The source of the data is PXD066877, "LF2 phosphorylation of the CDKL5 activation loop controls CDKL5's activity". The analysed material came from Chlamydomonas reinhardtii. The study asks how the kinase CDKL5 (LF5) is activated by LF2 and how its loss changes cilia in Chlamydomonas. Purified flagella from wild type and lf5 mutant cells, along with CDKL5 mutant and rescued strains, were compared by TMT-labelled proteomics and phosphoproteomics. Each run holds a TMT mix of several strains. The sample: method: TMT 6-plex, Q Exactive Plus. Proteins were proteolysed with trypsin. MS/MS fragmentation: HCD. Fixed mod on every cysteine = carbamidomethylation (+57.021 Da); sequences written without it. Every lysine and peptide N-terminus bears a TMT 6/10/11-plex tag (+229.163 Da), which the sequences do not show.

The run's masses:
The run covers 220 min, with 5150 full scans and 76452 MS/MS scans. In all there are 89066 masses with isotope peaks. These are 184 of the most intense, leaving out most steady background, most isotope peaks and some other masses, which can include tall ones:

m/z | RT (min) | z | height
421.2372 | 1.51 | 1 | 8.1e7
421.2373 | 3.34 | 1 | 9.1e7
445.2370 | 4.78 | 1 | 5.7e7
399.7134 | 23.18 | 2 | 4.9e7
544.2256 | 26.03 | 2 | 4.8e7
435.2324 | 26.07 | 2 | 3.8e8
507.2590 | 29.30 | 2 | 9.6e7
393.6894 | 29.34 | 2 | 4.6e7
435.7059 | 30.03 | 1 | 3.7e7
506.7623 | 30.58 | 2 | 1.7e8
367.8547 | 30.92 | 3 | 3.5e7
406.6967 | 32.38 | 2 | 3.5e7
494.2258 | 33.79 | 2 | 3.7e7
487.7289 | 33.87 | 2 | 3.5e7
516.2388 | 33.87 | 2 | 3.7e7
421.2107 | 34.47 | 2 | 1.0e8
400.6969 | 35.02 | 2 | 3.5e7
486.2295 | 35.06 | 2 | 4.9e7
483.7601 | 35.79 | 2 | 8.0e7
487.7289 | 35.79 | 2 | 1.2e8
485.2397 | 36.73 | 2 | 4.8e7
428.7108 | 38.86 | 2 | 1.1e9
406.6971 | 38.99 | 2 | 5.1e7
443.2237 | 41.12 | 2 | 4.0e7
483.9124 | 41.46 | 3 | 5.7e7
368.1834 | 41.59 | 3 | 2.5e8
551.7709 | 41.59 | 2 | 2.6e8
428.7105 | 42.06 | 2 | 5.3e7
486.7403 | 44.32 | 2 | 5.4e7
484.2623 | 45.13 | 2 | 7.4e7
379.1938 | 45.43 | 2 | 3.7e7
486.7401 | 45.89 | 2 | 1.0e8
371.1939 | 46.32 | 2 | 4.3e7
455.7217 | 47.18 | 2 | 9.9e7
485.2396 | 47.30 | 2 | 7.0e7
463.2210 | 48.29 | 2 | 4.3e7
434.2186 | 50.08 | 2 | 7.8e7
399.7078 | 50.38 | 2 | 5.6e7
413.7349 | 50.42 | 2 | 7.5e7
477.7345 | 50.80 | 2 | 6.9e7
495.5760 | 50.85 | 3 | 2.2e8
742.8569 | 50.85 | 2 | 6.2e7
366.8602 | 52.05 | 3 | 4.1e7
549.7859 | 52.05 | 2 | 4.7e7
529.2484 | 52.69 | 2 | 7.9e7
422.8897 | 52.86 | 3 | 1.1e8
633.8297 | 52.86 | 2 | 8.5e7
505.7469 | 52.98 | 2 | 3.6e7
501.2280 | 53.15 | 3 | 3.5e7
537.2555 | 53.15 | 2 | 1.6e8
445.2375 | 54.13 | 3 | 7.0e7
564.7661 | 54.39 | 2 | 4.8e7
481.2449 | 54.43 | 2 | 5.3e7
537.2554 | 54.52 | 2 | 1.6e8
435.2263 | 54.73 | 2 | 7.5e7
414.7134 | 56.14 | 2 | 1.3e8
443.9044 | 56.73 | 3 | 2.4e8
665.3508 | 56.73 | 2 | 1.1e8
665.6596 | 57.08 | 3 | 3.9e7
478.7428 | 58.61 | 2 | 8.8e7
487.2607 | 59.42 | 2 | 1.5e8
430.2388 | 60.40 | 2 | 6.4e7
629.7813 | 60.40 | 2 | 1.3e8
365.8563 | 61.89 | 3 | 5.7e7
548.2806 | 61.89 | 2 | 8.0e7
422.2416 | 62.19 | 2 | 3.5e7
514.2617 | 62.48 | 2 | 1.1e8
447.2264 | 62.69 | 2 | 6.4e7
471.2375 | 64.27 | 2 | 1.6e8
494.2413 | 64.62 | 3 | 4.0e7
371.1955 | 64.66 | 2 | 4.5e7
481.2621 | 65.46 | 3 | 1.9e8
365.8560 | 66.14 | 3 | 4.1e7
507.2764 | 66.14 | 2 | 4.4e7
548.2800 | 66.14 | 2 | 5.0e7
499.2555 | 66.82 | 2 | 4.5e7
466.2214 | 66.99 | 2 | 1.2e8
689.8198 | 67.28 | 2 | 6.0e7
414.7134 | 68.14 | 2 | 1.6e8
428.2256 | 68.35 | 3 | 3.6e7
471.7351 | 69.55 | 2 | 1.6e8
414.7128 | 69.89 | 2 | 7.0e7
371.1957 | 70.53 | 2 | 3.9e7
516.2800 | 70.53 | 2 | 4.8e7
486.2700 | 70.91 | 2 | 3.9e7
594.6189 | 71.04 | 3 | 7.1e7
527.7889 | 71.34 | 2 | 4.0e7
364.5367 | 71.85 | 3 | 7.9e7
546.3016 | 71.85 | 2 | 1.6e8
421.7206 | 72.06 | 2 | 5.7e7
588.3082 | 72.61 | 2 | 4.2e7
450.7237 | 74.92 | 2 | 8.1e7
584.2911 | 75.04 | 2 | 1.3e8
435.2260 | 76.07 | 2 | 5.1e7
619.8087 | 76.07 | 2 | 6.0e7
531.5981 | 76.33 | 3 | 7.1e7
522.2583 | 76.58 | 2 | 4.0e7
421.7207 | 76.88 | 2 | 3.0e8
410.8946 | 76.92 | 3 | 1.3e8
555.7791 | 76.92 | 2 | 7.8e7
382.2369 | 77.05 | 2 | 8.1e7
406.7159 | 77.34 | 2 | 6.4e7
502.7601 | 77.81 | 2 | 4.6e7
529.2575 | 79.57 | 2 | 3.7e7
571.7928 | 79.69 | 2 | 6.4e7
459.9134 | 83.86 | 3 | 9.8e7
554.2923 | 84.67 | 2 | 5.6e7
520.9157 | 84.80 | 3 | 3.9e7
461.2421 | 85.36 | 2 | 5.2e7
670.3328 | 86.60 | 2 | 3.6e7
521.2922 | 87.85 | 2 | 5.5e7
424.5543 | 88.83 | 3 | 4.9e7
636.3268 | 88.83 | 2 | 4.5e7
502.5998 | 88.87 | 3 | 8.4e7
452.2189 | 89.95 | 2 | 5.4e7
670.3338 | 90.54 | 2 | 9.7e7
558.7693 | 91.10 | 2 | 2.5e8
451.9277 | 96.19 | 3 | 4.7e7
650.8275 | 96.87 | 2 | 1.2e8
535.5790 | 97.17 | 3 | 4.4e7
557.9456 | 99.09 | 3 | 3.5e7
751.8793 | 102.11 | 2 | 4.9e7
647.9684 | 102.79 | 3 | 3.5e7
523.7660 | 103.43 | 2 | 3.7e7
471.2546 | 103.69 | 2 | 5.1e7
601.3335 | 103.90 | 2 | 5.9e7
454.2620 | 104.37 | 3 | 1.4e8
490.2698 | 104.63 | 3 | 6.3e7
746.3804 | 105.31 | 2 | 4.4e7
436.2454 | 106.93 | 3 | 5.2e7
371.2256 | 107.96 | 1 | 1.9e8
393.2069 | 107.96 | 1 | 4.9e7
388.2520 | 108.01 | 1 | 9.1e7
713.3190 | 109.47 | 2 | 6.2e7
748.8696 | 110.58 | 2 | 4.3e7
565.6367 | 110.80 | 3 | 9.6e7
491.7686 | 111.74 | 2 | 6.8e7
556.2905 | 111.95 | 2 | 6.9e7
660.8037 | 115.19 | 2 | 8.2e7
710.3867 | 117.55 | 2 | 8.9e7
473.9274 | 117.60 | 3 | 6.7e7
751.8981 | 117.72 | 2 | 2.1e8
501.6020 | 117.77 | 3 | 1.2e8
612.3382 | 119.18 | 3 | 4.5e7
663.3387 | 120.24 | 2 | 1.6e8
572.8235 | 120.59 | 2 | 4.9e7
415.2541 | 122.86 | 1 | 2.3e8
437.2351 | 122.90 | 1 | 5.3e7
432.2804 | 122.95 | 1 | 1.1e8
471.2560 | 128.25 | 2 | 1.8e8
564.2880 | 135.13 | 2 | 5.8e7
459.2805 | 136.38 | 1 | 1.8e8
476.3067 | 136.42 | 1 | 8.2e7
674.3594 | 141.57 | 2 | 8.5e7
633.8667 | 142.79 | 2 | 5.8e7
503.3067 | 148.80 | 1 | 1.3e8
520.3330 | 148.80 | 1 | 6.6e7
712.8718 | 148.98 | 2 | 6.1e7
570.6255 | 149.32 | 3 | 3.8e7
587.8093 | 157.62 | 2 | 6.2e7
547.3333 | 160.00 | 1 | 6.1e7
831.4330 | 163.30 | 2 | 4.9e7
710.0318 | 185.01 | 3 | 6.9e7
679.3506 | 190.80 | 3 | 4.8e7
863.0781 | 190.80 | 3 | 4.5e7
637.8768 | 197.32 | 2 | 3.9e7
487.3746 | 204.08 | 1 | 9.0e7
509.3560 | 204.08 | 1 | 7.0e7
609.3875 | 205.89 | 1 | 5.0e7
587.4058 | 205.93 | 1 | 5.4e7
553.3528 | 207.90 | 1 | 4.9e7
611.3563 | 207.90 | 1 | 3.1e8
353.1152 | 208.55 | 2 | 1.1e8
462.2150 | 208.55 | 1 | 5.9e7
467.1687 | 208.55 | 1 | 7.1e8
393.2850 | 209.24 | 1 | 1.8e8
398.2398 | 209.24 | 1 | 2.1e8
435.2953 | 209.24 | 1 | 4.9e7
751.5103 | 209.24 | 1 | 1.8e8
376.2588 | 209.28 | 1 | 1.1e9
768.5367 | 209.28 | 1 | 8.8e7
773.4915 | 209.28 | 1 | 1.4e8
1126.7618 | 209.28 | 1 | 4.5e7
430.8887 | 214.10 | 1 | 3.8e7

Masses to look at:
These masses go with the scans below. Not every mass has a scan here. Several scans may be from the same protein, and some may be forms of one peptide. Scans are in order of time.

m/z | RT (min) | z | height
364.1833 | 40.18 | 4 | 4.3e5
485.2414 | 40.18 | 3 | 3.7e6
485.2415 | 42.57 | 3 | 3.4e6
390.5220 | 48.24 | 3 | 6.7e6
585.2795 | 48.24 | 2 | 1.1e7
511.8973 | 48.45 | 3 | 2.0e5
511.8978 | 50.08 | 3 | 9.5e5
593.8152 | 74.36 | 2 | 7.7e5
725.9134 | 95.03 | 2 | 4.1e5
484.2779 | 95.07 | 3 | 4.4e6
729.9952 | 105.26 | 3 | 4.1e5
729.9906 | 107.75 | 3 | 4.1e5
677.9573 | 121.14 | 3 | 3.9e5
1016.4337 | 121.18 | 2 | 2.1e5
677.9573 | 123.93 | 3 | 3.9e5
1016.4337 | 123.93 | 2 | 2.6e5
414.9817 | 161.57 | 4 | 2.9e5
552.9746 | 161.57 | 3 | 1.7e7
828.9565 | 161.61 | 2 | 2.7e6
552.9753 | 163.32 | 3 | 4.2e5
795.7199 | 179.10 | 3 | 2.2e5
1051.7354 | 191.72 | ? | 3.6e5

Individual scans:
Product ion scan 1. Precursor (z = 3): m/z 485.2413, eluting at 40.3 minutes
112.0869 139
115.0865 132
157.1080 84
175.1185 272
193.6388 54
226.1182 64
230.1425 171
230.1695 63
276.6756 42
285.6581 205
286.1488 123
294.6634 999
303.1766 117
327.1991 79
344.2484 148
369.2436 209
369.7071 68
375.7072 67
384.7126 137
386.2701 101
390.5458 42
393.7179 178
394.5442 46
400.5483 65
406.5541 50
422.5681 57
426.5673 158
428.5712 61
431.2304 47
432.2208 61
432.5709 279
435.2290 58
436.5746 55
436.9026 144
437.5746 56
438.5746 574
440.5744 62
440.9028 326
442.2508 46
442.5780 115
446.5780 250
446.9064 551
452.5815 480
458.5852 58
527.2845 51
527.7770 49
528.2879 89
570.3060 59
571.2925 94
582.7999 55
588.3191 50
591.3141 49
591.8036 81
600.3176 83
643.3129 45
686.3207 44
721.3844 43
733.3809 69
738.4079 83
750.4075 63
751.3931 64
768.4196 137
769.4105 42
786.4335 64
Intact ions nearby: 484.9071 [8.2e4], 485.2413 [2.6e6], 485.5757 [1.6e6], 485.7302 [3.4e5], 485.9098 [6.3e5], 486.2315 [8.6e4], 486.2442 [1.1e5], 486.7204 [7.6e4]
Peaks accounted for: 175.1185 y1 +R, 303.1766 y2 +Q, 230.1425 y3^2 +R, 588.3191 y4 +E, 294.6634 y4^2, 386.2701 b1 +R, 193.6388 b1^2, 157.1080 y1-H2O, 286.1488 y2-NH3, 442.2508 y3-NH3, 570.3060 y4-H2O, 571.2925 y4-NH3, 285.6581 y4-H2O^2, 686.3207 y5-NH3, 276.6756 b3-H3PO4^2, 327.1991 b4-H3PO4^2, 768.4196 b5-H3PO4, 384.7126 b5-H3PO4^2, 527.2845 b7-H3PO4^2, 591.3141 b8-H3PO4^2, 452.5815 prec-H3PO4^3, 112.0869 imm R-NH3, 230.1695 whole tag
Potential peptides:
1) RPS(+79.97)TDERQR | 0.85
2) RPST(+79.97)DERQR | 0.10
Localization is not certain.
Source protein: Uncharacterized protein (CHLRE_13g562250v5, A0A2K3CZ11)

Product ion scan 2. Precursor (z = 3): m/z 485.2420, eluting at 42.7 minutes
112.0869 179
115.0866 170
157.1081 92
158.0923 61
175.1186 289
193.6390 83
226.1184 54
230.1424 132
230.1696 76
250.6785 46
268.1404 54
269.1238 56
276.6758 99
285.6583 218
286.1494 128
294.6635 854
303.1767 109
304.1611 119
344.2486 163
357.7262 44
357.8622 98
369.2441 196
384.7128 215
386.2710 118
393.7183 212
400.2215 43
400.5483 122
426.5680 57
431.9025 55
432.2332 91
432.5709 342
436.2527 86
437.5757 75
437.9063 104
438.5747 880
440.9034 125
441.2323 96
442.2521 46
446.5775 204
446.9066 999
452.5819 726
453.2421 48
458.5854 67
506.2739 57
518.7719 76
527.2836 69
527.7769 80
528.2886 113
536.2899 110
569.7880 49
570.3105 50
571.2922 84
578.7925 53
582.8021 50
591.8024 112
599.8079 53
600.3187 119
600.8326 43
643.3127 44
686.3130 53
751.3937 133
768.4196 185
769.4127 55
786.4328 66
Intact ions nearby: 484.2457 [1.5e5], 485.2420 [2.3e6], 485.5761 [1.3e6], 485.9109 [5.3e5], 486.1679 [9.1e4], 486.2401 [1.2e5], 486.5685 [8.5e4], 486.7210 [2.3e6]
Same precursor as scan 1, but 2 min later. The peaks in common include that scan's b1, b1^2, y1, y2, y3^2 and y4^2.
Peaks accounted for: 175.1186 y1 +R, 303.1767 y2 +Q, 230.1424 y3^2 +R, 294.6635 y4^2 +E, 386.2710 b1 +R, 193.6390 b1^2, 157.1081 y1-H2O, 158.0923 y1-NH3, 286.1494 y2-NH3, 442.2521 y3-NH3, 570.3105 y4-H2O, 571.2922 y4-NH3, 285.6583 y4-H2O^2, 276.6758 b3-H3PO4^2, 768.4196 b5-H3PO4, 384.7128 b5-H3PO4^2, 527.2836 b7-H3PO4^2, 452.5819 prec-H3PO4^3, 112.0869 imm R-NH3, 230.1696 whole tag
Potential peptides:
1) RPS(+79.97)TDERQR | 0.90
2) RPST(+79.97)DERQR | 0.10
Localization is not certain.
Source protein: Uncharacterized protein (CHLRE_13g562250v5, A0A2K3CZ11)

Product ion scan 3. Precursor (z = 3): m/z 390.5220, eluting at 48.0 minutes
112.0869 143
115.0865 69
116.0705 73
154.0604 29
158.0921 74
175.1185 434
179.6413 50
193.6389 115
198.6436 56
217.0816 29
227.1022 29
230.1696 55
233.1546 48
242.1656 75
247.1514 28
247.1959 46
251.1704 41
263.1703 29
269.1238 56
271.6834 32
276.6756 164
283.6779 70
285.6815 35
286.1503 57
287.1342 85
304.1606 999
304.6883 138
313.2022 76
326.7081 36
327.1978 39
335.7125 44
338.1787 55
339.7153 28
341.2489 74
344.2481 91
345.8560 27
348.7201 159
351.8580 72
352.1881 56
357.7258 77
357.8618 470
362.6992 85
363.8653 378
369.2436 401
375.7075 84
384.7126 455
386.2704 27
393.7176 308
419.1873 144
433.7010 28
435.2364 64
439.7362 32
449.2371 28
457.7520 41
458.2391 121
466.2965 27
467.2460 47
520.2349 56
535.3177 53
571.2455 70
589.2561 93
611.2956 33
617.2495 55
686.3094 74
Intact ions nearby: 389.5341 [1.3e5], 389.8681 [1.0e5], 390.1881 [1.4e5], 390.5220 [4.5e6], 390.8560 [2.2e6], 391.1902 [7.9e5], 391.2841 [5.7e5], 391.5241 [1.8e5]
Relative to scan 1, the neutral mass is about 284.16 Da lighter. The peaks in common include scan 1's b1, b1^2 and y1. Moved by the same mass: scan 1's y4 to 304.1606 (y2 here).
Peaks accounted for: 175.1185 y1 +R, 304.1606 y2 +E, 419.1873 y3 +D, 520.2349 y4 +T, 386.2704 b1 +R, 193.6389 b1^2, 242.1656 b2^2 +P, 433.7010 b5^2 +S(+79.97)TD, 158.0921 y1-NH3, 286.1503 y2-H2O, 287.1342 y2-NH3, 589.2561 y5-H3PO4, 686.3094 y6-H3PO4, 466.2965 b2-NH3, 276.6756 b3-H3PO4^2, 327.1978 b4-H3PO4^2, 384.7126 b5-H3PO4^2, 449.2371 b6-H3PO4^2, 357.8618 prec-H3PO4^3, 217.0816 internal TD, 112.0869 imm R-NH3, 230.1696 whole tag
Potential peptides:
1) RPS(+79.97)TDER | 0.90
Source protein: Uncharacterized protein (CHLRE_13g562250v5, A0A2K3CZ11)

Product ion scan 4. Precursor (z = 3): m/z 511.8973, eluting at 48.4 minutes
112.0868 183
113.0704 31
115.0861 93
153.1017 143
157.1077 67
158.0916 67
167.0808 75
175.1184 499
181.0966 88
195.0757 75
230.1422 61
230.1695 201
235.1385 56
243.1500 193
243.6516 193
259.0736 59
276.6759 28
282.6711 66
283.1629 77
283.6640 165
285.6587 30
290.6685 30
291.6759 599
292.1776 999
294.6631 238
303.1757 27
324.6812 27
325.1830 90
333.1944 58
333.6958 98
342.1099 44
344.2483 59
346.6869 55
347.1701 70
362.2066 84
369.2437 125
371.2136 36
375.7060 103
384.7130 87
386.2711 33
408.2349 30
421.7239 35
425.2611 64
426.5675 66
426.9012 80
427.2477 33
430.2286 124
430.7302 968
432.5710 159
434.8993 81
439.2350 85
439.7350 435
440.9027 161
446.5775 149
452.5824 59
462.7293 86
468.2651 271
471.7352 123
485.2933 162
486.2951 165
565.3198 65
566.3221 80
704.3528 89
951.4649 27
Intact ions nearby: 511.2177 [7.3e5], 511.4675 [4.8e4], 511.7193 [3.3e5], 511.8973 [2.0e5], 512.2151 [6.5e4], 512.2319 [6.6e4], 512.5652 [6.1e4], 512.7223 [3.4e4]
Against scan 2, the neutral mass is about 79.97 Da heavier. Recurring here: scan 2's b1, y1, y2, y3^2 and y4^2.
Peaks accounted for: 175.1184 y1 +R, 303.1757 y2 +Q, 230.1422 y3^2 +R, 294.6631 y4^2 +E, 386.2711 b1 +R, 157.1077 y1-H2O, 158.0916 y1-NH3, 285.6587 y4-H2O^2, 276.6759 b3-H3PO4^2, 112.0868 imm R-NH3, 230.1695 whole tag
Potential peptides:
1) RPS(+79.97)T(+79.97)DERQR | 0.90
Source protein: Uncharacterized protein (CHLRE_13g562250v5, A0A2K3CZ11)

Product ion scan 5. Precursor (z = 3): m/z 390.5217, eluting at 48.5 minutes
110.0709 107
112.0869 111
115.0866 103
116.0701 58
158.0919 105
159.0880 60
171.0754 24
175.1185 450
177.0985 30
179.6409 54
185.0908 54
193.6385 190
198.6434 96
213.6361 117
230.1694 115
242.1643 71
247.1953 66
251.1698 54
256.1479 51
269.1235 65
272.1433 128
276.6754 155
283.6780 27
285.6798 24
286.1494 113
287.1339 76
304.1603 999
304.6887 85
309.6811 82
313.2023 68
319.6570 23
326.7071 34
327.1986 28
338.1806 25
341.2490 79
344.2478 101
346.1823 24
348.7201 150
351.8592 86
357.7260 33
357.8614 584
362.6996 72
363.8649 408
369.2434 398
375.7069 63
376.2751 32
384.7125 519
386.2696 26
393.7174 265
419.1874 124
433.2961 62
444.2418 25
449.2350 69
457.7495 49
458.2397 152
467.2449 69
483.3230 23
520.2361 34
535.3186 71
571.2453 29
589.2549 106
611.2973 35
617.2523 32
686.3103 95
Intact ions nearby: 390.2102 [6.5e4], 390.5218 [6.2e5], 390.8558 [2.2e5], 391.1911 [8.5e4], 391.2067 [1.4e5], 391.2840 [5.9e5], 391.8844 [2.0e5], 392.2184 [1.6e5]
The same precursor as scan 3. Shared peaks include that scan's b1, b1^2, b2^2, y1, y2, y3 and y4.
Peaks accounted for: 175.1185 y1 +R, 304.1603 y2 +E, 419.1874 y3 +D, 520.2361 y4 +T, 386.2696 b1 +R, 193.6385 b1^2, 483.3230 b2 +P, 242.1643 b2^2, 158.0919 y1-NH3, 286.1494 y2-H2O, 287.1339 y2-NH3, 589.2549 y5-H3PO4, 686.3103 y6-H3PO4, 276.6754 b3-H3PO4^2, 327.1986 b4-H3PO4^2, 384.7125 b5-H3PO4^2, 449.2350 b6-H3PO4^2, 357.8614 prec-H3PO4^3, 112.0869 imm R-NH3, 230.1694 whole tag
Potential peptides:
1) RPS(+79.97)TDER | 0.80
Source protein: Uncharacterized protein (CHLRE_13g562250v5, A0A2K3CZ11), if the peptide is right

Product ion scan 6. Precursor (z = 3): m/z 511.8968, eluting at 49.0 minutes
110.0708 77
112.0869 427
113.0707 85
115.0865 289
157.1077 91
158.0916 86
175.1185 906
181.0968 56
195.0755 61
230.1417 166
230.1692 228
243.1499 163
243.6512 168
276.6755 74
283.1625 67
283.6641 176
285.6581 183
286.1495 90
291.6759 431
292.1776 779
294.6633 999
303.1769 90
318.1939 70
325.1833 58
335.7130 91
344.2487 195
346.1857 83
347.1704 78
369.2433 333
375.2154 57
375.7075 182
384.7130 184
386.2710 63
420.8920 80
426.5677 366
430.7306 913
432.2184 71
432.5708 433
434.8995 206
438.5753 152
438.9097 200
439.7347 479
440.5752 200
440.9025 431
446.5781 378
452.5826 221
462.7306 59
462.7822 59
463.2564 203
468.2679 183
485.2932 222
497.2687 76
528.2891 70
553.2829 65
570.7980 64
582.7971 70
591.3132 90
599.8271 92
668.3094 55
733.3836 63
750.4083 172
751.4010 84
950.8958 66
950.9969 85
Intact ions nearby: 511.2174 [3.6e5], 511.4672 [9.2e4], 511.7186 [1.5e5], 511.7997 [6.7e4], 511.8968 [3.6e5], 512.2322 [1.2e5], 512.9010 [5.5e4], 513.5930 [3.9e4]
Same precursor as scan 4. Recurring here: scan 4's b1, y1, y2, y3^2 and y4^2.
Peaks accounted for: 175.1185 y1 +R, 303.1769 y2 +Q, 230.1417 y3^2 +R, 294.6633 y4^2 +E, 386.2710 b1 +R, 157.1077 y1-H2O, 158.0916 y1-NH3, 286.1495 y2-NH3, 285.6581 y4-H2O^2, 276.6755 b3-H3PO4^2, 112.0869 imm R-NH3, 230.1692 whole tag
Potential peptides:
1) RPS(+79.97)T(+79.97)DERQR | 0.99
Source protein: Uncharacterized protein (CHLRE_13g562250v5, A0A2K3CZ11)

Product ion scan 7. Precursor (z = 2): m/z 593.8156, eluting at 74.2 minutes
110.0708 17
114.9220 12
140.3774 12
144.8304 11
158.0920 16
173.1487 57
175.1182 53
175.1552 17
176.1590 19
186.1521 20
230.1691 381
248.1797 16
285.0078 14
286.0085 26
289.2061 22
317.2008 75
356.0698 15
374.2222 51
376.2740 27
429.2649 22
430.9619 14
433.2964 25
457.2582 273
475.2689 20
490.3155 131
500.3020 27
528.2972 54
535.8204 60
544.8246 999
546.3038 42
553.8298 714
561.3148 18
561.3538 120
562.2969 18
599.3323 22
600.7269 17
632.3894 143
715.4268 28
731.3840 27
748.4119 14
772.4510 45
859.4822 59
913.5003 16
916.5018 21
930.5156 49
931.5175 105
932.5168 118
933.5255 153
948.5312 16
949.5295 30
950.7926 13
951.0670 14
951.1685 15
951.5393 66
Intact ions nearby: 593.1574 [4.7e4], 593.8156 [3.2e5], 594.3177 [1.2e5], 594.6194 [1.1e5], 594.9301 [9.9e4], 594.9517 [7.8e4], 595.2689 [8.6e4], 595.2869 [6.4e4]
Peaks accounted for: 376.2740 y1 +K, 433.2964 y2 +G, 490.3155 y3 +G, 561.3538 y4 +A, 632.3894 y5 +A, 317.2008 b1 +S, 374.2222 b2 +G, 715.4268 y6-H3PO4, 772.4510 y7-H3PO4, 457.2582 b3-H3PO4, 528.2972 b4-H3PO4, 599.3323 b5-H3PO4, 289.2061 a1, 544.8246 prec-H3PO4^2, 230.1691 whole tag
Potential peptides:
1) SGT(+79.97)AAGGK | 0.99
Source protein: Uncharacterized protein (CHLRE_13g562250v5, A0A2K3CZ11)

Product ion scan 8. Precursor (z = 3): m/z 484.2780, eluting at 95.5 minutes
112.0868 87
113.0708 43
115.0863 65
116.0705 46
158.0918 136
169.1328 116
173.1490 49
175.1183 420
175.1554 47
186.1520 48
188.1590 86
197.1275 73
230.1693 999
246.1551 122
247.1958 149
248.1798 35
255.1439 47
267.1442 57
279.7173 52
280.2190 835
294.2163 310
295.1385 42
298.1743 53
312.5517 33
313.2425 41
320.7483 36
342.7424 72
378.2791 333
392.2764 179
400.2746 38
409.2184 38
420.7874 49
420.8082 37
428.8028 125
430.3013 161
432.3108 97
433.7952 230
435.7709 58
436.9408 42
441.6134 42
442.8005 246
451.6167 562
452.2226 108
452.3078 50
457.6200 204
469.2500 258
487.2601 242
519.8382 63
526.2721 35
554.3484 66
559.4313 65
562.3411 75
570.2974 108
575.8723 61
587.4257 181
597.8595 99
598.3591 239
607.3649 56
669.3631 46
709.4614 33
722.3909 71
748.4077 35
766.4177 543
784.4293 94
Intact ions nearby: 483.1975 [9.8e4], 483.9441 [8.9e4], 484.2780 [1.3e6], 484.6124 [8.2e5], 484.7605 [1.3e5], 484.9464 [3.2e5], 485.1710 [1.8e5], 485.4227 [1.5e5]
Peaks accounted for: 175.1183 y1 +R, 246.1551 y2 +A, 487.2601 y5 +PGS, 587.4257 b1 +K, 294.2163 b1^2, 342.7424 b2^2 +P, 392.2764 b3^2 +V, 158.0918 y1-NH3, 469.2500 y5-H2O, 570.2974 y6-H3PO4, 669.3631 y7-H3PO4, 766.4177 y8-H3PO4, 433.7952 b4-H3PO4^2, 554.3484 b7-H3PO4^2, 559.4313 a1, 451.6167 prec-H3PO4^3, 112.0868 imm R-NH3, 230.1693 whole tag
Potential peptides:
1) KPVT(+79.97)PGSAR | 0.98
Source protein: Uncharacterized protein (CHLRE_13g562250v5, A0A2K3CZ11)

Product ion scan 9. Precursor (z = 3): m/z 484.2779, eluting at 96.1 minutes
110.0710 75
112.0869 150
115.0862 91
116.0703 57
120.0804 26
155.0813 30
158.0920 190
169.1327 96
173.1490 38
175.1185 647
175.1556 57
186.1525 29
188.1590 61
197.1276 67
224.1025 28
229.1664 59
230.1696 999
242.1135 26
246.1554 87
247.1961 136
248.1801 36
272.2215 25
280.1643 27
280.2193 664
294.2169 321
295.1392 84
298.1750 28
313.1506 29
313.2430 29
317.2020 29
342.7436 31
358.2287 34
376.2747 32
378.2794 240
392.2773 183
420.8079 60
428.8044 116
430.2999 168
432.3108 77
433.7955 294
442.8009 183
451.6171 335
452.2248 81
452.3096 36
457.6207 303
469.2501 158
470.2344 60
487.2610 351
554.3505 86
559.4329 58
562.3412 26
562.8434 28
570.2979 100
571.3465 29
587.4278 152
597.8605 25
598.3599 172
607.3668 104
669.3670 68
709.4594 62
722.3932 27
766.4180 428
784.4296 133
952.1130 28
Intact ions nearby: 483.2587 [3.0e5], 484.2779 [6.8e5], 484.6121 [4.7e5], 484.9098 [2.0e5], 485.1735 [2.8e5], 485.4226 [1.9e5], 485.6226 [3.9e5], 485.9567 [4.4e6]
Same precursor as scan 8. Shared peaks include that scan's b1, b1^2, b2^2, b3^2, y1, y2 and y5.
Peaks accounted for: 175.1185 y1 +R, 246.1554 y2 +A, 487.2610 y5 +PGS, 587.4278 b1 +K, 294.2169 b1^2, 342.7436 b2^2 +P, 392.2773 b3^2 +V, 158.0920 y1-NH3, 469.2501 y5-H2O, 470.2344 y5-NH3, 570.2979 y6-H3PO4, 669.3670 y7-H3PO4, 766.4180 y8-H3PO4, 433.7955 b4-H3PO4^2, 554.3505 b7-H3PO4^2, 559.4329 a1, 451.6171 prec-H3PO4^3, 155.0813 internal PG, 169.1327 internal PV-CO, 197.1276 internal PV, 224.1025 internal PGS-H2O, 242.1135 internal PGS, 313.1506 internal PGSA, 112.0869 imm R-NH3, 230.1696 whole tag
Potential peptides:
1) KPVT(+79.97)PGSAR | 0.99
Source protein: Uncharacterized protein (CHLRE_13g562250v5, A0A2K3CZ11)

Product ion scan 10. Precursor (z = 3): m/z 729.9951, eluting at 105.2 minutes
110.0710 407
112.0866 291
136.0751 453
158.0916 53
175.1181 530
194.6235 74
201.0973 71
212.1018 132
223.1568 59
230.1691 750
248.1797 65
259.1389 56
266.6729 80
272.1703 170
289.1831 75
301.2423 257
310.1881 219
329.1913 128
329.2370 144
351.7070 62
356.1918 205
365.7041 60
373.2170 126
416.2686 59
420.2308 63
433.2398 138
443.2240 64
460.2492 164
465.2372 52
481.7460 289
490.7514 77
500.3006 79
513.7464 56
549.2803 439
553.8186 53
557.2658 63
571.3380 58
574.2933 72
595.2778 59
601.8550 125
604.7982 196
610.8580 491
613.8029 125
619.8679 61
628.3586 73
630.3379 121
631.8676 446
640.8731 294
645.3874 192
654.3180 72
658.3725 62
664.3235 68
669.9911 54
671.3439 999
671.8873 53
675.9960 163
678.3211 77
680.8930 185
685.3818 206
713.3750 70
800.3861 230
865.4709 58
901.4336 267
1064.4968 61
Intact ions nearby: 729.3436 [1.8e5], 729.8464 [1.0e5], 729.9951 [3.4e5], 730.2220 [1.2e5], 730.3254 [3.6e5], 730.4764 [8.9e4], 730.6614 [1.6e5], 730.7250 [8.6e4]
Peaks accounted for: 175.1181 y1 +R, 373.2170 y3 +PT, 460.2492 y4 +S, 574.2933 y5 +N, 671.3439 y6 +P, 800.3861 y7 +E, 901.4336 y8 +T, 1064.4968 y9 +Y, 158.0916 y1-NH3, 259.1389 y2-NH3, 356.1918 y3-NH3, 443.2240 y4-NH3, 557.2658 y5-NH3, 654.3180 y6-NH3, 630.3379 b4-NH3, 513.7464 b7-H3PO4^2, 595.2778 b8-H3PO4^2, 112.0866 imm R-NH3, 136.0751 imm Y, 230.1691 whole tag
Potential peptides:
1) RSSSM(+15.99)YS(+79.97)YTEPNSPTR | 0.65
2) RSSS(+79.97)M(+15.99)YSYTEPNSPTR | 0.10
3) RSS(+79.97)SM(+15.99)YSYTEPNSPTR | 0.05
Localization is not certain.
Source protein: Uncharacterized protein (CHLRE_13g562250v5, A0A2K3CZ11)

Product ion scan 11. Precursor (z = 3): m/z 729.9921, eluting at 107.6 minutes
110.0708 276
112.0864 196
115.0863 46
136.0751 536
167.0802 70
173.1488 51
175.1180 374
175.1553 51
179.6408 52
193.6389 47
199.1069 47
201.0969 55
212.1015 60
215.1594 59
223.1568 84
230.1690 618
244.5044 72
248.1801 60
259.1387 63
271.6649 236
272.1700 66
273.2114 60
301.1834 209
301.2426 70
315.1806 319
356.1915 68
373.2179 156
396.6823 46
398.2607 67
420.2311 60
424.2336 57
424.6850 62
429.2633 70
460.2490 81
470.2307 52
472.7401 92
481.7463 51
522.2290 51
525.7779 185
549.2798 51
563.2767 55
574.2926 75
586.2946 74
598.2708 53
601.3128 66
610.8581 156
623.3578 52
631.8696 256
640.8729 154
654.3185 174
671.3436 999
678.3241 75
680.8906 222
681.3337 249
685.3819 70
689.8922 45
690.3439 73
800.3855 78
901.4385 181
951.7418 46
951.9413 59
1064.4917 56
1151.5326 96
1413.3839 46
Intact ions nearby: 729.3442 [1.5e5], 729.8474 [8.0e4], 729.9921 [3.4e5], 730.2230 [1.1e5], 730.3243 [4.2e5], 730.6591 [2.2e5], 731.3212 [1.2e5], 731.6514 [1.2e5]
Peaks accounted for: 175.1180 y1 +R, 373.2179 y3 +PT, 460.2490 y4 +S, 574.2926 y5 +N, 671.3436 y6 +P, 800.3855 y7 +E, 901.4385 y8 +T, 1064.4917 y9 +Y, 1151.5326 y10 +S, 193.6389 b1^2 +R, 259.1387 y2-NH3, 356.1915 y3-NH3, 654.3185 y6-NH3, 271.6649 b3-H3PO4^2, 315.1806 b4-H3PO4^2, 470.2307 b6-H3PO4^2, 199.1069 internal PT, 212.1015 internal PN, 112.0864 imm R-NH3, 136.0751 imm Y, 230.1690 whole tag
Potential peptides:
1) RSS(+79.97)SM(+15.99)YSYTEPNSPTR | 0.70
2) RS(+79.97)SSM(+15.99)YSYTEPNSPTR | 0.20
3) RSSS(+79.97)M(+15.99)YSYTEPNSPTR | 0.05
Localization is not certain.
Source protein: Uncharacterized protein (CHLRE_13g562250v5, A0A2K3CZ11)

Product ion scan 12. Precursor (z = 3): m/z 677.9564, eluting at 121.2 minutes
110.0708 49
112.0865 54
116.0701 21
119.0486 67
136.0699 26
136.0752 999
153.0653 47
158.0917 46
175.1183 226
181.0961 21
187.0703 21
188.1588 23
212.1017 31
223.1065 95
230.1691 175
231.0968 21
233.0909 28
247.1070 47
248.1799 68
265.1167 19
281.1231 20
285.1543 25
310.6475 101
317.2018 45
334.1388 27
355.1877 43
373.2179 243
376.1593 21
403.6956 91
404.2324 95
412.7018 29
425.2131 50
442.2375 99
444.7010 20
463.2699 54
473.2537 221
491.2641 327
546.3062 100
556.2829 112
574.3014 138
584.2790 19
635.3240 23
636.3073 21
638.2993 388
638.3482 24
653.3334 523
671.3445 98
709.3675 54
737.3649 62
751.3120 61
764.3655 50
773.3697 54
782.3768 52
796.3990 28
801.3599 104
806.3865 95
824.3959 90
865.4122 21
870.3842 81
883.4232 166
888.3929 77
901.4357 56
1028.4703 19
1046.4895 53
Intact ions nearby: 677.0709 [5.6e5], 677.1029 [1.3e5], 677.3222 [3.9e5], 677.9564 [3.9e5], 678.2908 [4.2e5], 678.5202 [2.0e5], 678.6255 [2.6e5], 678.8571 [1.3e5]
Peaks accounted for: 175.1183 y1 +R, 373.2179 y3 +PT, 751.3120 y6 +PNS(+79.97), 376.1593 y6^2, 317.2018 b1 +S, 404.2324 b2 +S, 491.2641 b3 +S, 638.2993 b4 +M(+15.99), 801.3599 b5 +Y, 888.3929 b6 +S, 158.0917 y1-NH3, 442.2375 y4-H3PO4, 556.2829 y5-H3PO4, 653.3334 y6-H3PO4, 782.3768 y7-H3PO4, 883.4232 y8-H3PO4, 1046.4895 y9-H3PO4, 473.2537 b3-H2O, 574.3014 b4-CH4SO, 737.3649 b5-CH4SO, 824.3959 b6-CH4SO, 870.3842 b6-H2O, 463.2699 a3, 773.3697 a5, 212.1017 internal PN, 231.0968 internal TE, 247.1070 internal YT-H2O, 265.1167 internal YT, 112.0865 imm R-NH3, 136.0752 imm Y, 230.1691 whole tag
Potential peptides:
1) SSSM(+15.99)YSYTEPNS(+79.97)PTR | 0.99
Source protein: Uncharacterized protein (CHLRE_13g562250v5, A0A2K3CZ11)

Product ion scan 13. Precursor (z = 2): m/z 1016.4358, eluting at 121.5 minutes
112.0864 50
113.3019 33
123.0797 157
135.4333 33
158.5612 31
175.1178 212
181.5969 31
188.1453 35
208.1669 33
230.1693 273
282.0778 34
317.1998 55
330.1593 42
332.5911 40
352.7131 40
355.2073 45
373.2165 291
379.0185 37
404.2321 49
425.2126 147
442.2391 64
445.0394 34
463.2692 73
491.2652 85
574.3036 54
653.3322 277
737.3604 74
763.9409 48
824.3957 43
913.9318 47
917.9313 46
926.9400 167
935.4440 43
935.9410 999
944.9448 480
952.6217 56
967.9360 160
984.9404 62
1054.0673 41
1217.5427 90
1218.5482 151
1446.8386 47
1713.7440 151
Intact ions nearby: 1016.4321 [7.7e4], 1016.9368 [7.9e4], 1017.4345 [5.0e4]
The same neutral mass as scan 12, in a different charge state and at about the same time. The peaks in common include scan 12's b1, b2, b3, y1 and y3.
Peaks accounted for: 175.1178 y1 +R, 373.2165 y3 +PT, 317.1998 b1 +S, 404.2321 b2 +S, 491.2652 b3 +S, 355.2073 y3-H2O, 442.2391 y4-H3PO4, 653.3322 y6-H3PO4, 574.3036 b4-CH4SO, 737.3604 b5-CH4SO, 824.3957 b6-CH4SO, 1217.5427 b9-CH4SO, 463.2692 a3, 112.0864 imm R-NH3, 230.1693 whole tag
Potential peptides:
1) SSSM(+15.99)YSYTEPNS(+79.97)PTR | 0.98
Source protein: Uncharacterized protein (CHLRE_13g562250v5, A0A2K3CZ11)

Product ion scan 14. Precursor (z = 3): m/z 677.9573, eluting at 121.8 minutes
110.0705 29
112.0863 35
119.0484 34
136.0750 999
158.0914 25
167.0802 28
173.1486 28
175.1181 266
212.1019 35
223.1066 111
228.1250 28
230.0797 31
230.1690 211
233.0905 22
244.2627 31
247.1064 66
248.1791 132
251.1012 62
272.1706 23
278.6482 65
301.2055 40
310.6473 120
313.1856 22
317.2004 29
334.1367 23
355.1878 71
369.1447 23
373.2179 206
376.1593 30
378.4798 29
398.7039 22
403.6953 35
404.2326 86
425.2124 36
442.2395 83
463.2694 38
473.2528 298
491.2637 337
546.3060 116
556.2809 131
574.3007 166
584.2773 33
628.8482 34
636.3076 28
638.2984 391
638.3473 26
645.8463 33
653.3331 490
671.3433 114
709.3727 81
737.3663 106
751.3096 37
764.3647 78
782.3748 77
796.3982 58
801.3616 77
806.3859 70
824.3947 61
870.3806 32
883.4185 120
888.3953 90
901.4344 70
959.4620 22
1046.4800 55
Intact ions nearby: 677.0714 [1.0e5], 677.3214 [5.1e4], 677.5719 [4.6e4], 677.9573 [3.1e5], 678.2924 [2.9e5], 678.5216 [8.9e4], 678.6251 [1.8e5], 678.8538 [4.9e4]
Same precursor as scan 12. Recurring here: scan 12's b3, b4, b5, b6, y1, y3, y6 and y6^2.
Peaks accounted for: 175.1181 y1 +R, 373.2179 y3 +PT, 751.3096 y6 +PNS(+79.97), 376.1593 y6^2, 317.2004 b1 +S, 404.2326 b2 +S, 491.2637 b3 +S, 638.2984 b4 +M(+15.99), 801.3616 b5 +Y, 888.3953 b6 +S, 158.0914 y1-NH3, 442.2395 y4-H3PO4, 556.2809 y5-H3PO4, 653.3331 y6-H3PO4, 782.3748 y7-H3PO4, 883.4185 y8-H3PO4, 1046.4800 y9-H3PO4, 473.2528 b3-H2O, 574.3007 b4-CH4SO, 737.3663 b5-CH4SO, 824.3947 b6-CH4SO, 870.3806 b6-H2O, 463.2694 a3, 212.1019 internal PN, 223.1066 internal YS-CO, 233.0905 internal YS-H2O, 251.1012 internal YS, 112.0863 imm R-NH3, 136.0750 imm Y, 230.1690 whole tag
Potential peptides:
1) SSSM(+15.99)YSYTEPNS(+79.97)PTR | 0.99
Source protein: Uncharacterized protein (CHLRE_13g562250v5, A0A2K3CZ11)

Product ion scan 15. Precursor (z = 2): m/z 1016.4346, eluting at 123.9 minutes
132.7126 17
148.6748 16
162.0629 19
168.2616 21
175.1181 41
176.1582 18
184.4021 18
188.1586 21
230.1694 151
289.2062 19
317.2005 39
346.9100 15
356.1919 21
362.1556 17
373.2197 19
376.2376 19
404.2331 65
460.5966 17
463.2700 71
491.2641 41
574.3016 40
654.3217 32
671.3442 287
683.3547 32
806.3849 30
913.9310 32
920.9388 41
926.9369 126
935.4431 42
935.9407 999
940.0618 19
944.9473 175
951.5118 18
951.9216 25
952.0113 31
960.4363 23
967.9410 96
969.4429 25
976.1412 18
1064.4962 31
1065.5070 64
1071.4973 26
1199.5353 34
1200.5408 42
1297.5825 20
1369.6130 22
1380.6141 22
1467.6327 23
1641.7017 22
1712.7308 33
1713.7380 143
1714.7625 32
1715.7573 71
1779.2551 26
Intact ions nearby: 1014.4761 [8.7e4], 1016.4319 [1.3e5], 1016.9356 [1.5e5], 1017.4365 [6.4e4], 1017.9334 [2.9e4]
The same precursor as scan 13, but 2 min later. A modification may sit on another residue here, which would move the fragments between the two sites. The peaks in common include scan 13's b1, b2, b3, y1 and y3.
Peaks accounted for: 175.1181 y1 +R, 373.2197 y3 +PT, 671.3442 y6 +PNS, 1064.4962 y9 +YTE, 317.2005 b1 +S, 404.2331 b2 +S, 491.2641 b3 +S, 356.1919 y3-NH3, 654.3217 y6-NH3, 574.3016 b4-CH4SO, 289.2062 a1, 376.2376 a2, 463.2700 a3, 230.1694 whole tag
Potential peptides:
1) SSSM(+15.99)YS(+79.97)YTEPNSPTR | 0.55
2) SSSM(+15.99)Y(+79.97)SYTEPNSPTR | 0.35
Localization is not certain.
Source protein: Uncharacterized protein (CHLRE_13g562250v5, A0A2K3CZ11)

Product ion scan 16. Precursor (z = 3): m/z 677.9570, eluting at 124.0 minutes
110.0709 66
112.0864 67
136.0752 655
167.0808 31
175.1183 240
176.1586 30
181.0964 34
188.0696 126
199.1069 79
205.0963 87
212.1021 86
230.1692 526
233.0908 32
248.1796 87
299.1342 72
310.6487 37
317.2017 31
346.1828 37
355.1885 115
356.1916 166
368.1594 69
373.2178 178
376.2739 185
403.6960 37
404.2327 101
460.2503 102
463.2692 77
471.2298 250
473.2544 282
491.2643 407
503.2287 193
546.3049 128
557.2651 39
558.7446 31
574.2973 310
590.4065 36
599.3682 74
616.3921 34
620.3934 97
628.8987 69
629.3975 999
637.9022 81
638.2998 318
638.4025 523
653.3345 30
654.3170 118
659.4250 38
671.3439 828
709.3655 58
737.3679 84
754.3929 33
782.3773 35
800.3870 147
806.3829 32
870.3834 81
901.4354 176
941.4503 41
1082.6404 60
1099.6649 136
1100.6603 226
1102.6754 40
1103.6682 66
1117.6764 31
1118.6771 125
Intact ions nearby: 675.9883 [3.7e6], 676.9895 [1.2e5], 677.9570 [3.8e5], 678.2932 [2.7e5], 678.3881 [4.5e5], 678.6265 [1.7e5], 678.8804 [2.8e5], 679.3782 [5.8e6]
Same precursor as scan 14, but 2 min later. A modification may sit on another residue here, which would move the fragments between the two sites. Recurring here: scan 14's b1, b2, b3, b4, y1 and y3.
Peaks accounted for: 175.1183 y1 +R, 373.2178 y3 +PT, 460.2503 y4 +S, 574.2973 y5 +N, 671.3439 y6 +P, 800.3870 y7 +E, 901.4354 y8 +T, 317.2017 b1 +S, 404.2327 b2 +S, 491.2643 b3 +S, 638.2998 b4 +M(+15.99), 356.1916 y3-NH3, 557.2651 y5-NH3, 653.3345 y6-H2O, 654.3170 y6-NH3, 782.3773 y7-H2O, 473.2544 b3-H2O, 737.3679 b5-CH4SO, 870.3834 b6-H3PO4, 463.2692 a3, 181.0964 internal PT-H2O, 199.1069 internal PT, 212.1021 internal PN, 299.1342 internal PNS, 112.0864 imm R-NH3, 136.0752 imm Y, 230.1692 whole tag
Potential peptides:
1) SSSM(+15.99)YS(+79.97)YTEPNSPTR | 0.75
2) SSSM(+15.99)YSY(+79.97)TEPNSPTR | 0.20
Localization is not certain.
Source protein: Uncharacterized protein (CHLRE_13g562250v5, A0A2K3CZ11)

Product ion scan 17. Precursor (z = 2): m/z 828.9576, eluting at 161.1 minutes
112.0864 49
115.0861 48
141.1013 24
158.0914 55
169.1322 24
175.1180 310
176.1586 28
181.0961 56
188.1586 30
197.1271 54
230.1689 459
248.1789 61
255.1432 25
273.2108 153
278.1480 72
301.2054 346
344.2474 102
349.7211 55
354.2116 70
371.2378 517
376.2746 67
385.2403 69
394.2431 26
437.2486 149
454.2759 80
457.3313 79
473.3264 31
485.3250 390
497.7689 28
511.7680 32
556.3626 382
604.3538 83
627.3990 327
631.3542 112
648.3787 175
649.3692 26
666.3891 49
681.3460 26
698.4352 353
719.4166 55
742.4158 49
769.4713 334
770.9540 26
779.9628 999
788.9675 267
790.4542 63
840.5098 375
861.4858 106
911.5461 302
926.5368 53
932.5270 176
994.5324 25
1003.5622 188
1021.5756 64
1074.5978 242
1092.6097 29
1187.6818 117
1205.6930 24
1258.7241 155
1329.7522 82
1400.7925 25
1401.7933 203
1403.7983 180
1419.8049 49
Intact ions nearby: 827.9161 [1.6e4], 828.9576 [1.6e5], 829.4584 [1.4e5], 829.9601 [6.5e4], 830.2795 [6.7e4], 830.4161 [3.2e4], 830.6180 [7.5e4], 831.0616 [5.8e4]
Peaks accounted for: 175.1180 y1 +R, 371.2378 y3 +PV, 301.2054 b1 +A, 485.3250 b3 +AL, 556.3626 b4 +A, 627.3990 b5 +A, 698.4352 b6 +A, 769.4713 b7 +A, 840.5098 b8 +A, 911.5461 b9 +A, 158.0914 y1-NH3, 354.2116 y3-NH3, 454.2759 y4-H3PO4, 648.3787 y6-H3PO4, 719.4166 y7-H3PO4, 790.4542 y8-H3PO4, 861.4858 y9-H3PO4, 932.5270 y10-H3PO4, 1003.5622 y11-H3PO4, 1074.5978 y12-H3PO4, 1187.6818 y13-H3PO4, 1258.7241 y14-H3PO4, 273.2108 a1, 344.2474 a2, 457.3313 a3, 779.9628 prec-H3PO4^2, 169.1322 internal PV-CO, 197.1271 internal PV, 112.0864 imm R-NH3, 230.1689 whole tag
Potential peptides:
1) AALAAAAAAPPT(+79.97)PVR | 0.99
Source protein: Uncharacterized protein (CHLRE_13g562250v5, A0A2K3CZ11)

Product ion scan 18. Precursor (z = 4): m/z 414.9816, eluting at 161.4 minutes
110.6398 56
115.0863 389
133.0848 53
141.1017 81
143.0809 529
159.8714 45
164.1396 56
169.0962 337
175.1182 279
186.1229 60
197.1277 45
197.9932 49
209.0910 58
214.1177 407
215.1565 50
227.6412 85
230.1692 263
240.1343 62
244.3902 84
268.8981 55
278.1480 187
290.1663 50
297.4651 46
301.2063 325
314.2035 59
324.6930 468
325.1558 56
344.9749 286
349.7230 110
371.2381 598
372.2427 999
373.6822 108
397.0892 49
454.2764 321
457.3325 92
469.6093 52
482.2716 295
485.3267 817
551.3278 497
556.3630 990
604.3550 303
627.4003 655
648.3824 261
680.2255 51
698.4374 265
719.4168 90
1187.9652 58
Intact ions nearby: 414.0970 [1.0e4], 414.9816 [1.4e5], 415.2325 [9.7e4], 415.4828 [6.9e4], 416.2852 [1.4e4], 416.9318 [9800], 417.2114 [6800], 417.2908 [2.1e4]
The same neutral mass as scan 17, in a different charge state and at about the same time. Shared peaks include that scan's b1, b3, b4, b5, b6, y1 and y3.
Peaks accounted for: 175.1182 y1 +R, 371.2381 y3 +PV, 186.1229 y3^2, 325.1558 y5^2 +PT(+79.97), 373.6822 y6^2 +P, 301.2063 b1 +A, 372.2427 b2 +A, 485.3267 b3 +L, 556.3630 b4 +A, 627.4003 b5 +A, 698.4374 b6 +A, 454.2764 y4-H3PO4, 227.6412 y4-H3PO4^2, 551.3278 y5-H3PO4, 648.3824 y6-H3PO4, 324.6930 y6-H3PO4^2, 719.4168 y7-H3PO4, 457.3325 a3, 115.0863 internal AA-CO, 141.1017 internal AP-CO, 143.0809 internal AA, 169.0962 internal AP, 197.1277 internal PV, 214.1177 internal AAA, 240.1343 internal AAP, 230.1692 whole tag
Potential peptides:
1) AALAAAAAAPPT(+79.97)PVR | 0.99
Source protein: Uncharacterized protein (CHLRE_13g562250v5, A0A2K3CZ11)

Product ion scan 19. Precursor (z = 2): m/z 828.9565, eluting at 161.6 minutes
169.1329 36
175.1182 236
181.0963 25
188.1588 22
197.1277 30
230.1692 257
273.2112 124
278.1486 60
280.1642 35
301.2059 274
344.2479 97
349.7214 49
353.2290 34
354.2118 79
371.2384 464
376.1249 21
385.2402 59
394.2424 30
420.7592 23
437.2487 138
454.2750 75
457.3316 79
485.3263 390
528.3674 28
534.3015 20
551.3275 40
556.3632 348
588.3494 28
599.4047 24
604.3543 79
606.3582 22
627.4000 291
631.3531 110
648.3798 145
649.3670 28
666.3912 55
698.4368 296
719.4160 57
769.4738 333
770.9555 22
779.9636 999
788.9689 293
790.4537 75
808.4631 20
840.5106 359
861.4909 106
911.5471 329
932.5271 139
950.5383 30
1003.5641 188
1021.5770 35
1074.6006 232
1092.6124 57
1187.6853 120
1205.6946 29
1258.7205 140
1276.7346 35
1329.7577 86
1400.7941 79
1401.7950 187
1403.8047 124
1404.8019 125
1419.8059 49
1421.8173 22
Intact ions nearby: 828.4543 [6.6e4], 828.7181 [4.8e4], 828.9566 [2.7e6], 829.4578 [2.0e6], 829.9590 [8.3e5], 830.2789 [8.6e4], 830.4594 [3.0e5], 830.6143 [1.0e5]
The same neutral mass as scan 18, at another charge and at about the same time. Recurring here: that scan's b1, b3, b4, b5, b6, y1 and y3.
Peaks accounted for: 175.1182 y1 +R, 371.2384 y3 +PV, 301.2059 b1 +A, 485.3263 b3 +AL, 556.3632 b4 +A, 627.4000 b5 +A, 698.4368 b6 +A, 769.4738 b7 +A, 840.5106 b8 +A, 911.5471 b9 +A, 353.2290 y3-H2O, 354.2118 y3-NH3, 454.2750 y4-H3PO4, 551.3275 y5-H3PO4, 648.3798 y6-H3PO4, 719.4160 y7-H3PO4, 790.4537 y8-H3PO4, 861.4909 y9-H3PO4, 932.5271 y10-H3PO4, 1003.5641 y11-H3PO4, 1074.6006 y12-H3PO4, 1187.6853 y13-H3PO4, 1258.7205 y14-H3PO4, 273.2112 a1, 344.2479 a2, 457.3316 a3, 528.3674 a4, 599.4047 a5, 779.9636 prec-H3PO4^2, 169.1329 internal PV-CO, 197.1277 internal PV, 376.1249 internal PPT(+79.97), 230.1692 whole tag
Potential peptides:
1) AALAAAAAAPPT(+79.97)PVR | 0.99
Source protein: Uncharacterized protein (CHLRE_13g562250v5, A0A2K3CZ11)

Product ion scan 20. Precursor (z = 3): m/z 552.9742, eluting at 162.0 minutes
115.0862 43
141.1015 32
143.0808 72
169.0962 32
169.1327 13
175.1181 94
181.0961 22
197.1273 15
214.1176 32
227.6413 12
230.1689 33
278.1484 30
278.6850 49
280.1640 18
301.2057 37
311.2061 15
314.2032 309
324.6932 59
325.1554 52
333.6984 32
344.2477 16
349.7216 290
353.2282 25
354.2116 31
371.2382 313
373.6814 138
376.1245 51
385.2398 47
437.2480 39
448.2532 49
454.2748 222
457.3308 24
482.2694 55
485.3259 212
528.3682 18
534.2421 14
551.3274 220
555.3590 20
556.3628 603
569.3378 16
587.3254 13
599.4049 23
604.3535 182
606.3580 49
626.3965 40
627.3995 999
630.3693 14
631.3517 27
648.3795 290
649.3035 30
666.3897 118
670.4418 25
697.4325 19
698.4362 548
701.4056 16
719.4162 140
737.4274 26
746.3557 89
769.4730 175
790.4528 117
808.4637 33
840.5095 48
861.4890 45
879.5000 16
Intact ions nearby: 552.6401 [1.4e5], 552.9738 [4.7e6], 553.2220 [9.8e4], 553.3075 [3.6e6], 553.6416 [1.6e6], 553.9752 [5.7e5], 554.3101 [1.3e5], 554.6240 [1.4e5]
Same neutral mass as scan 17, at another charge. Recurring here: scan 17's b3, b4, b5, b6, b7, b8, y1 and y3.
Peaks accounted for: 175.1181 y1 +R, 371.2382 y3 +PV, 649.3035 y5 +PT(+79.97), 325.1554 y5^2, 746.3557 y6 +P, 373.6814 y6^2, 301.2057 b1 +A, 485.3259 b3 +AL, 556.3628 b4 +A, 627.3995 b5 +A, 698.4362 b6 +A, 769.4730 b7 +A, 840.5095 b8 +A, 353.2282 y3-H2O, 354.2116 y3-NH3, 454.2748 y4-H3PO4, 534.2421 y4-H2O, 227.6413 y4-H3PO4^2, 551.3274 y5-H3PO4, 648.3795 y6-H3PO4, 324.6932 y6-H3PO4^2, 719.4162 y7-H3PO4, 790.4528 y8-H3PO4, 861.4890 y9-H3PO4, 344.2477 a2, 457.3308 a3, 528.3682 a4, 599.4049 a5, 670.4418 a6, 115.0862 internal AA-CO, 141.1015 internal AP-CO, 143.0808 internal AA, 169.0962 internal AP, 169.1327 internal PV-CO, 197.1273 internal PV, 214.1176 internal AAA, 376.1245 internal PPT(+79.97), 230.1689 whole tag
Potential peptides:
1) AALAAAAAAPPT(+79.97)PVR | 0.99
Source protein: Uncharacterized protein (CHLRE_13g562250v5, A0A2K3CZ11)

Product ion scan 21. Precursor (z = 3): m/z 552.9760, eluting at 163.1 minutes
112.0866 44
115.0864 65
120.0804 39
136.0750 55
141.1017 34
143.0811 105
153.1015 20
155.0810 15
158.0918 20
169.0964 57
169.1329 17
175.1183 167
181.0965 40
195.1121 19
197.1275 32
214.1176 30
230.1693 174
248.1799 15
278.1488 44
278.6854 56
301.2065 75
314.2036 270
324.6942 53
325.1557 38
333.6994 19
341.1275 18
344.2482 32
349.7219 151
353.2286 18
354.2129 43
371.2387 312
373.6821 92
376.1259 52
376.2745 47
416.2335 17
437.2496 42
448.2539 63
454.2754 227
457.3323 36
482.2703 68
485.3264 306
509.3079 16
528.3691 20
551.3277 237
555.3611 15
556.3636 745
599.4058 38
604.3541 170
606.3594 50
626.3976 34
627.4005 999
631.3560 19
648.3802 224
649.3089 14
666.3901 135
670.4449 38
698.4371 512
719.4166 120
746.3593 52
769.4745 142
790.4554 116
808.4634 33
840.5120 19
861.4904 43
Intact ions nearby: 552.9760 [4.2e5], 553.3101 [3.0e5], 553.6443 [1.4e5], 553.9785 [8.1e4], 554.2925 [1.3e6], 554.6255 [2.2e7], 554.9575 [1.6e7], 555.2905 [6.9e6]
The same precursor as scan 20. Recurring here: scan 20's b7, b8, y1, y3, y5, y5^2, y6 and y6^2.
Peaks accounted for: 175.1183 y1 +R, 371.2387 y3 +PV, 649.3089 y5 +PT(+79.97), 325.1557 y5^2, 746.3593 y6 +P, 373.6821 y6^2, 301.2065 b1 +A, 485.3264 b3 +AL, 556.3636 b4 +A, 627.4005 b5 +A, 698.4371 b6 +A, 769.4745 b7 +A, 840.5120 b8 +A, 158.0918 y1-NH3, 353.2286 y3-H2O, 354.2129 y3-NH3, 454.2754 y4-H3PO4, 551.3277 y5-H3PO4, 648.3802 y6-H3PO4, 324.6942 y6-H3PO4^2, 719.4166 y7-H3PO4, 790.4554 y8-H3PO4, 861.4904 y9-H3PO4, 344.2482 a2, 457.3323 a3, 528.3691 a4, 599.4058 a5, 670.4449 a6, 115.0864 internal AA-CO, 141.1017 internal AP-CO, 143.0811 internal AA, 169.0964 internal AP, 169.1329 internal PV-CO, 195.1121 internal PP, 197.1275 internal PV, 214.1176 internal AAA, 376.1259 internal PPT(+79.97), 112.0866 imm R-NH3, 230.1693 whole tag
Potential peptides:
1) AALAAAAAAPPT(+79.97)PVR | 0.90
Source protein: Uncharacterized protein (CHLRE_13g562250v5, A0A2K3CZ11)

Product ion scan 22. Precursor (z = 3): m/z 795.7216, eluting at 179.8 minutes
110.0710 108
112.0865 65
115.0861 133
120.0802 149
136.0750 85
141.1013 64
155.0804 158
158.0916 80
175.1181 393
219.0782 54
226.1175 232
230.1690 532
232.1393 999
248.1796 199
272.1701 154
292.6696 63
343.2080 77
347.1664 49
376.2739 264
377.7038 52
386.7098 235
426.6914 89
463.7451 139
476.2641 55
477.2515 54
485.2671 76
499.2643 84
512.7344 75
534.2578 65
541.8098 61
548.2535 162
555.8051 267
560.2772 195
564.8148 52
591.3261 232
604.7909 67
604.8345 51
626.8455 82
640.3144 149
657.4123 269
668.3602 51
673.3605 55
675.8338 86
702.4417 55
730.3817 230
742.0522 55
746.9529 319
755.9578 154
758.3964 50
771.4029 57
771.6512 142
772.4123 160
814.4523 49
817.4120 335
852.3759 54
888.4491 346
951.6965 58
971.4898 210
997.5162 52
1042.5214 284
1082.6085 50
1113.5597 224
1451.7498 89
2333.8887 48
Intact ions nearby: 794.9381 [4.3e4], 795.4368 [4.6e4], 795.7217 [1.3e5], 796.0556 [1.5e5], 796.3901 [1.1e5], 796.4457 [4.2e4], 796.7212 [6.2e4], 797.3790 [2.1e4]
Peaks accounted for: 175.1181 y1 +R, 232.1393 y2 +G, 347.1664 y3 +D, 560.2772 y6 +GGV, 673.3605 y7 +L, 730.3817 y8 +G, 817.4120 y9 +S, 888.4491 y10 +A, 512.7344 b7^2, 548.2535 b8^2 +A, 604.7909 b9^2 +L, 640.3144 b10^2 +A, 675.8338 b11^2 +A, 158.0916 y1-NH3, 971.4898 y11-CH4SO, 1042.5214 y12-CH4SO, 1113.5597 y13-CH4SO, 1451.7498 y17-CH4SO, 292.6696 b3-H3PO4^2, 772.4123 b5-H3PO4, 852.3759 b5-H2O, 386.7098 b5-H3PO4^2, 426.6914 b5-H2O^2, 463.7451 b7-H3PO4^2, 997.5162 b8-H3PO4, 499.2643 b8-H3PO4^2, 555.8051 b9-H3PO4^2, 591.3261 b10-H3PO4^2, 626.8455 b11-H3PO4^2, 155.0804 internal PG, 219.0782 internal AM(+15.99), 226.1175 internal PGA, 112.0865 imm R-NH3, 230.1690 whole tag
Potential peptides:
1) RES(+79.97)TSPGALAAM(+15.99)ASGLGGVDGR | 0.70
2) RESTS(+79.97)PGALAAM(+15.99)ASGLGGVDGR | 0.25
Localization is not certain.
Source protein: Uncharacterized protein (CHLRE_13g562250v5, A0A2K3CZ11)

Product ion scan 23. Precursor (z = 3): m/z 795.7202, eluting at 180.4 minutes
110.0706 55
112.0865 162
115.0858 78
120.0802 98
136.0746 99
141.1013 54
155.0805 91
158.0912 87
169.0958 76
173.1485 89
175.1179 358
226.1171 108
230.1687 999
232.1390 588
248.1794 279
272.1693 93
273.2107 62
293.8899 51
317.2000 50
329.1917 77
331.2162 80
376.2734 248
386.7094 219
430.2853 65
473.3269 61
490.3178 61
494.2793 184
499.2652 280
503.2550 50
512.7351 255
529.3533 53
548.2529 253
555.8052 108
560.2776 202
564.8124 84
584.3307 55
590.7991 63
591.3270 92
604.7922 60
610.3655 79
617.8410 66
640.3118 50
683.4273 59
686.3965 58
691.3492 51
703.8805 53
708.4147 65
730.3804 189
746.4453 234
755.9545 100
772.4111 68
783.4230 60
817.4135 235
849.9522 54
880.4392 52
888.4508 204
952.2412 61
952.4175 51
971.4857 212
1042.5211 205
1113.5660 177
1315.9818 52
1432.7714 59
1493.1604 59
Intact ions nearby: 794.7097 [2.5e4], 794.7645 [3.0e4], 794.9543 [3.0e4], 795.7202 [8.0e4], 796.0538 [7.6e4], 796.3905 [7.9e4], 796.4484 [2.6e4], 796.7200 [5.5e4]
Peaks accounted for: 175.1179 y1 +R, 232.1390 y2 +G, 503.2550 y5 +GVD, 560.2776 y6 +G, 730.3804 y8 +GL, 817.4135 y9 +S, 888.4508 y10 +A, 512.7351 b7^2, 548.2529 b8^2 +A, 604.7922 b9^2 +L, 640.3118 b10^2 +A, 158.0912 y1-NH3, 971.4857 y11-CH4SO, 1042.5211 y12-CH4SO, 1113.5660 y13-CH4SO, 584.3307 b3-H2O, 772.4111 b5-H3PO4, 386.7094 b5-H3PO4^2, 499.2652 b8-H3PO4^2, 555.8052 b9-H3PO4^2, 591.3270 b10-H3PO4^2, 226.1171 internal PGA, 112.0865 imm R-NH3, 230.1687 whole tag
Potential peptides:
1) RESTS(+79.97)PGALAAM(+15.99)ASGLGGVDGR | 0.80
2) RES(+79.97)TSPGALAAM(+15.99)ASGLGGVDGR | 0.10
3) REST(+79.97)SPGALAAM(+15.99)ASGLGGVDGR | 0.10
Localization is not certain.
Source protein: Uncharacterized protein (CHLRE_13g562250v5, A0A2K3CZ11)

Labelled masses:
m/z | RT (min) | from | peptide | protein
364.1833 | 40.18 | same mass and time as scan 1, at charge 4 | RPS(+79.97)TDERQR (site uncertain) | Uncharacterized protein (A0A2K3CZ11)
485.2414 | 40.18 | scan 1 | RPS(+79.97)TDERQR (site uncertain) | Uncharacterized protein (A0A2K3CZ11)
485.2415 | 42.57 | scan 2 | RPS(+79.97)TDERQR (site uncertain) | Uncharacterized protein (A0A2K3CZ11)
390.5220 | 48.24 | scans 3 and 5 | RPS(+79.97)TDER | Uncharacterized protein (A0A2K3CZ11)
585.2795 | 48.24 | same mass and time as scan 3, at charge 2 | RPS(+79.97)TDER | Uncharacterized protein (A0A2K3CZ11)
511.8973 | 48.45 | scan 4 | RPS(+79.97)T(+79.97)DERQR | Uncharacterized protein (A0A2K3CZ11)
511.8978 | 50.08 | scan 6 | RPS(+79.97)T(+79.97)DERQR | Uncharacterized protein (A0A2K3CZ11)
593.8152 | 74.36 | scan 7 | SGT(+79.97)AAGGK | Uncharacterized protein (A0A2K3CZ11)
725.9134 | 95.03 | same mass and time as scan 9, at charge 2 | KPVT(+79.97)PGSAR | Uncharacterized protein (A0A2K3CZ11)
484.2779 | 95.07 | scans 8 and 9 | KPVT(+79.97)PGSAR | Uncharacterized protein (A0A2K3CZ11)
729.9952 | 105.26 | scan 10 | RSSSM(+15.99)YS(+79.97)YTEPNSPTR (site uncertain) | Uncharacterized protein (A0A2K3CZ11)
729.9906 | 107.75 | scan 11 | RSS(+79.97)SM(+15.99)YSYTEPNSPTR (site uncertain) | Uncharacterized protein (A0A2K3CZ11)
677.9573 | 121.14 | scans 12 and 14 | SSSM(+15.99)YSYTEPNS(+79.97)PTR | Uncharacterized protein (A0A2K3CZ11)
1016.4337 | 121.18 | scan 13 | SSSM(+15.99)YSYTEPNS(+79.97)PTR | Uncharacterized protein (A0A2K3CZ11)
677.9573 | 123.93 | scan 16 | SSSM(+15.99)YS(+79.97)YTEPNSPTR (site uncertain) | Uncharacterized protein (A0A2K3CZ11)
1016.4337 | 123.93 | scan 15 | SSSM(+15.99)YS(+79.97)YTEPNSPTR (site uncertain) | Uncharacterized protein (A0A2K3CZ11)
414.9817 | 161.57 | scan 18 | AALAAAAAAPPT(+79.97)PVR | Uncharacterized protein (A0A2K3CZ11)
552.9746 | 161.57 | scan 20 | AALAAAAAAPPT(+79.97)PVR | Uncharacterized protein (A0A2K3CZ11)
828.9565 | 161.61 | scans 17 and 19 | AALAAAAAAPPT(+79.97)PVR | Uncharacterized protein (A0A2K3CZ11)
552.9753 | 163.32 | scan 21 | AALAAAAAAPPT(+79.97)PVR | Uncharacterized protein (A0A2K3CZ11)
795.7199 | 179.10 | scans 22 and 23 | RESTS(+79.97)PGALAAM(+15.99)ASGLGGVDGR (site uncertain) | Uncharacterized protein (A0A2K3CZ11)
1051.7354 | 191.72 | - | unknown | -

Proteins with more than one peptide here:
- Scans 1, 2, 3, 4, 6, 7, 8, 9, 10, 11, 12, 13, 14, 15, 16, 17, 18, 19, 20, 21, 22 and 23: 8 peptides of Uncharacterized protein (CHLRE_13g562250v5, A0A2K3CZ11). These scans cover residues 82-90, 178-185, 291-305, 754-762, 787-802 and 834-855 of its 1471 residues. Scan 5 may belong here too.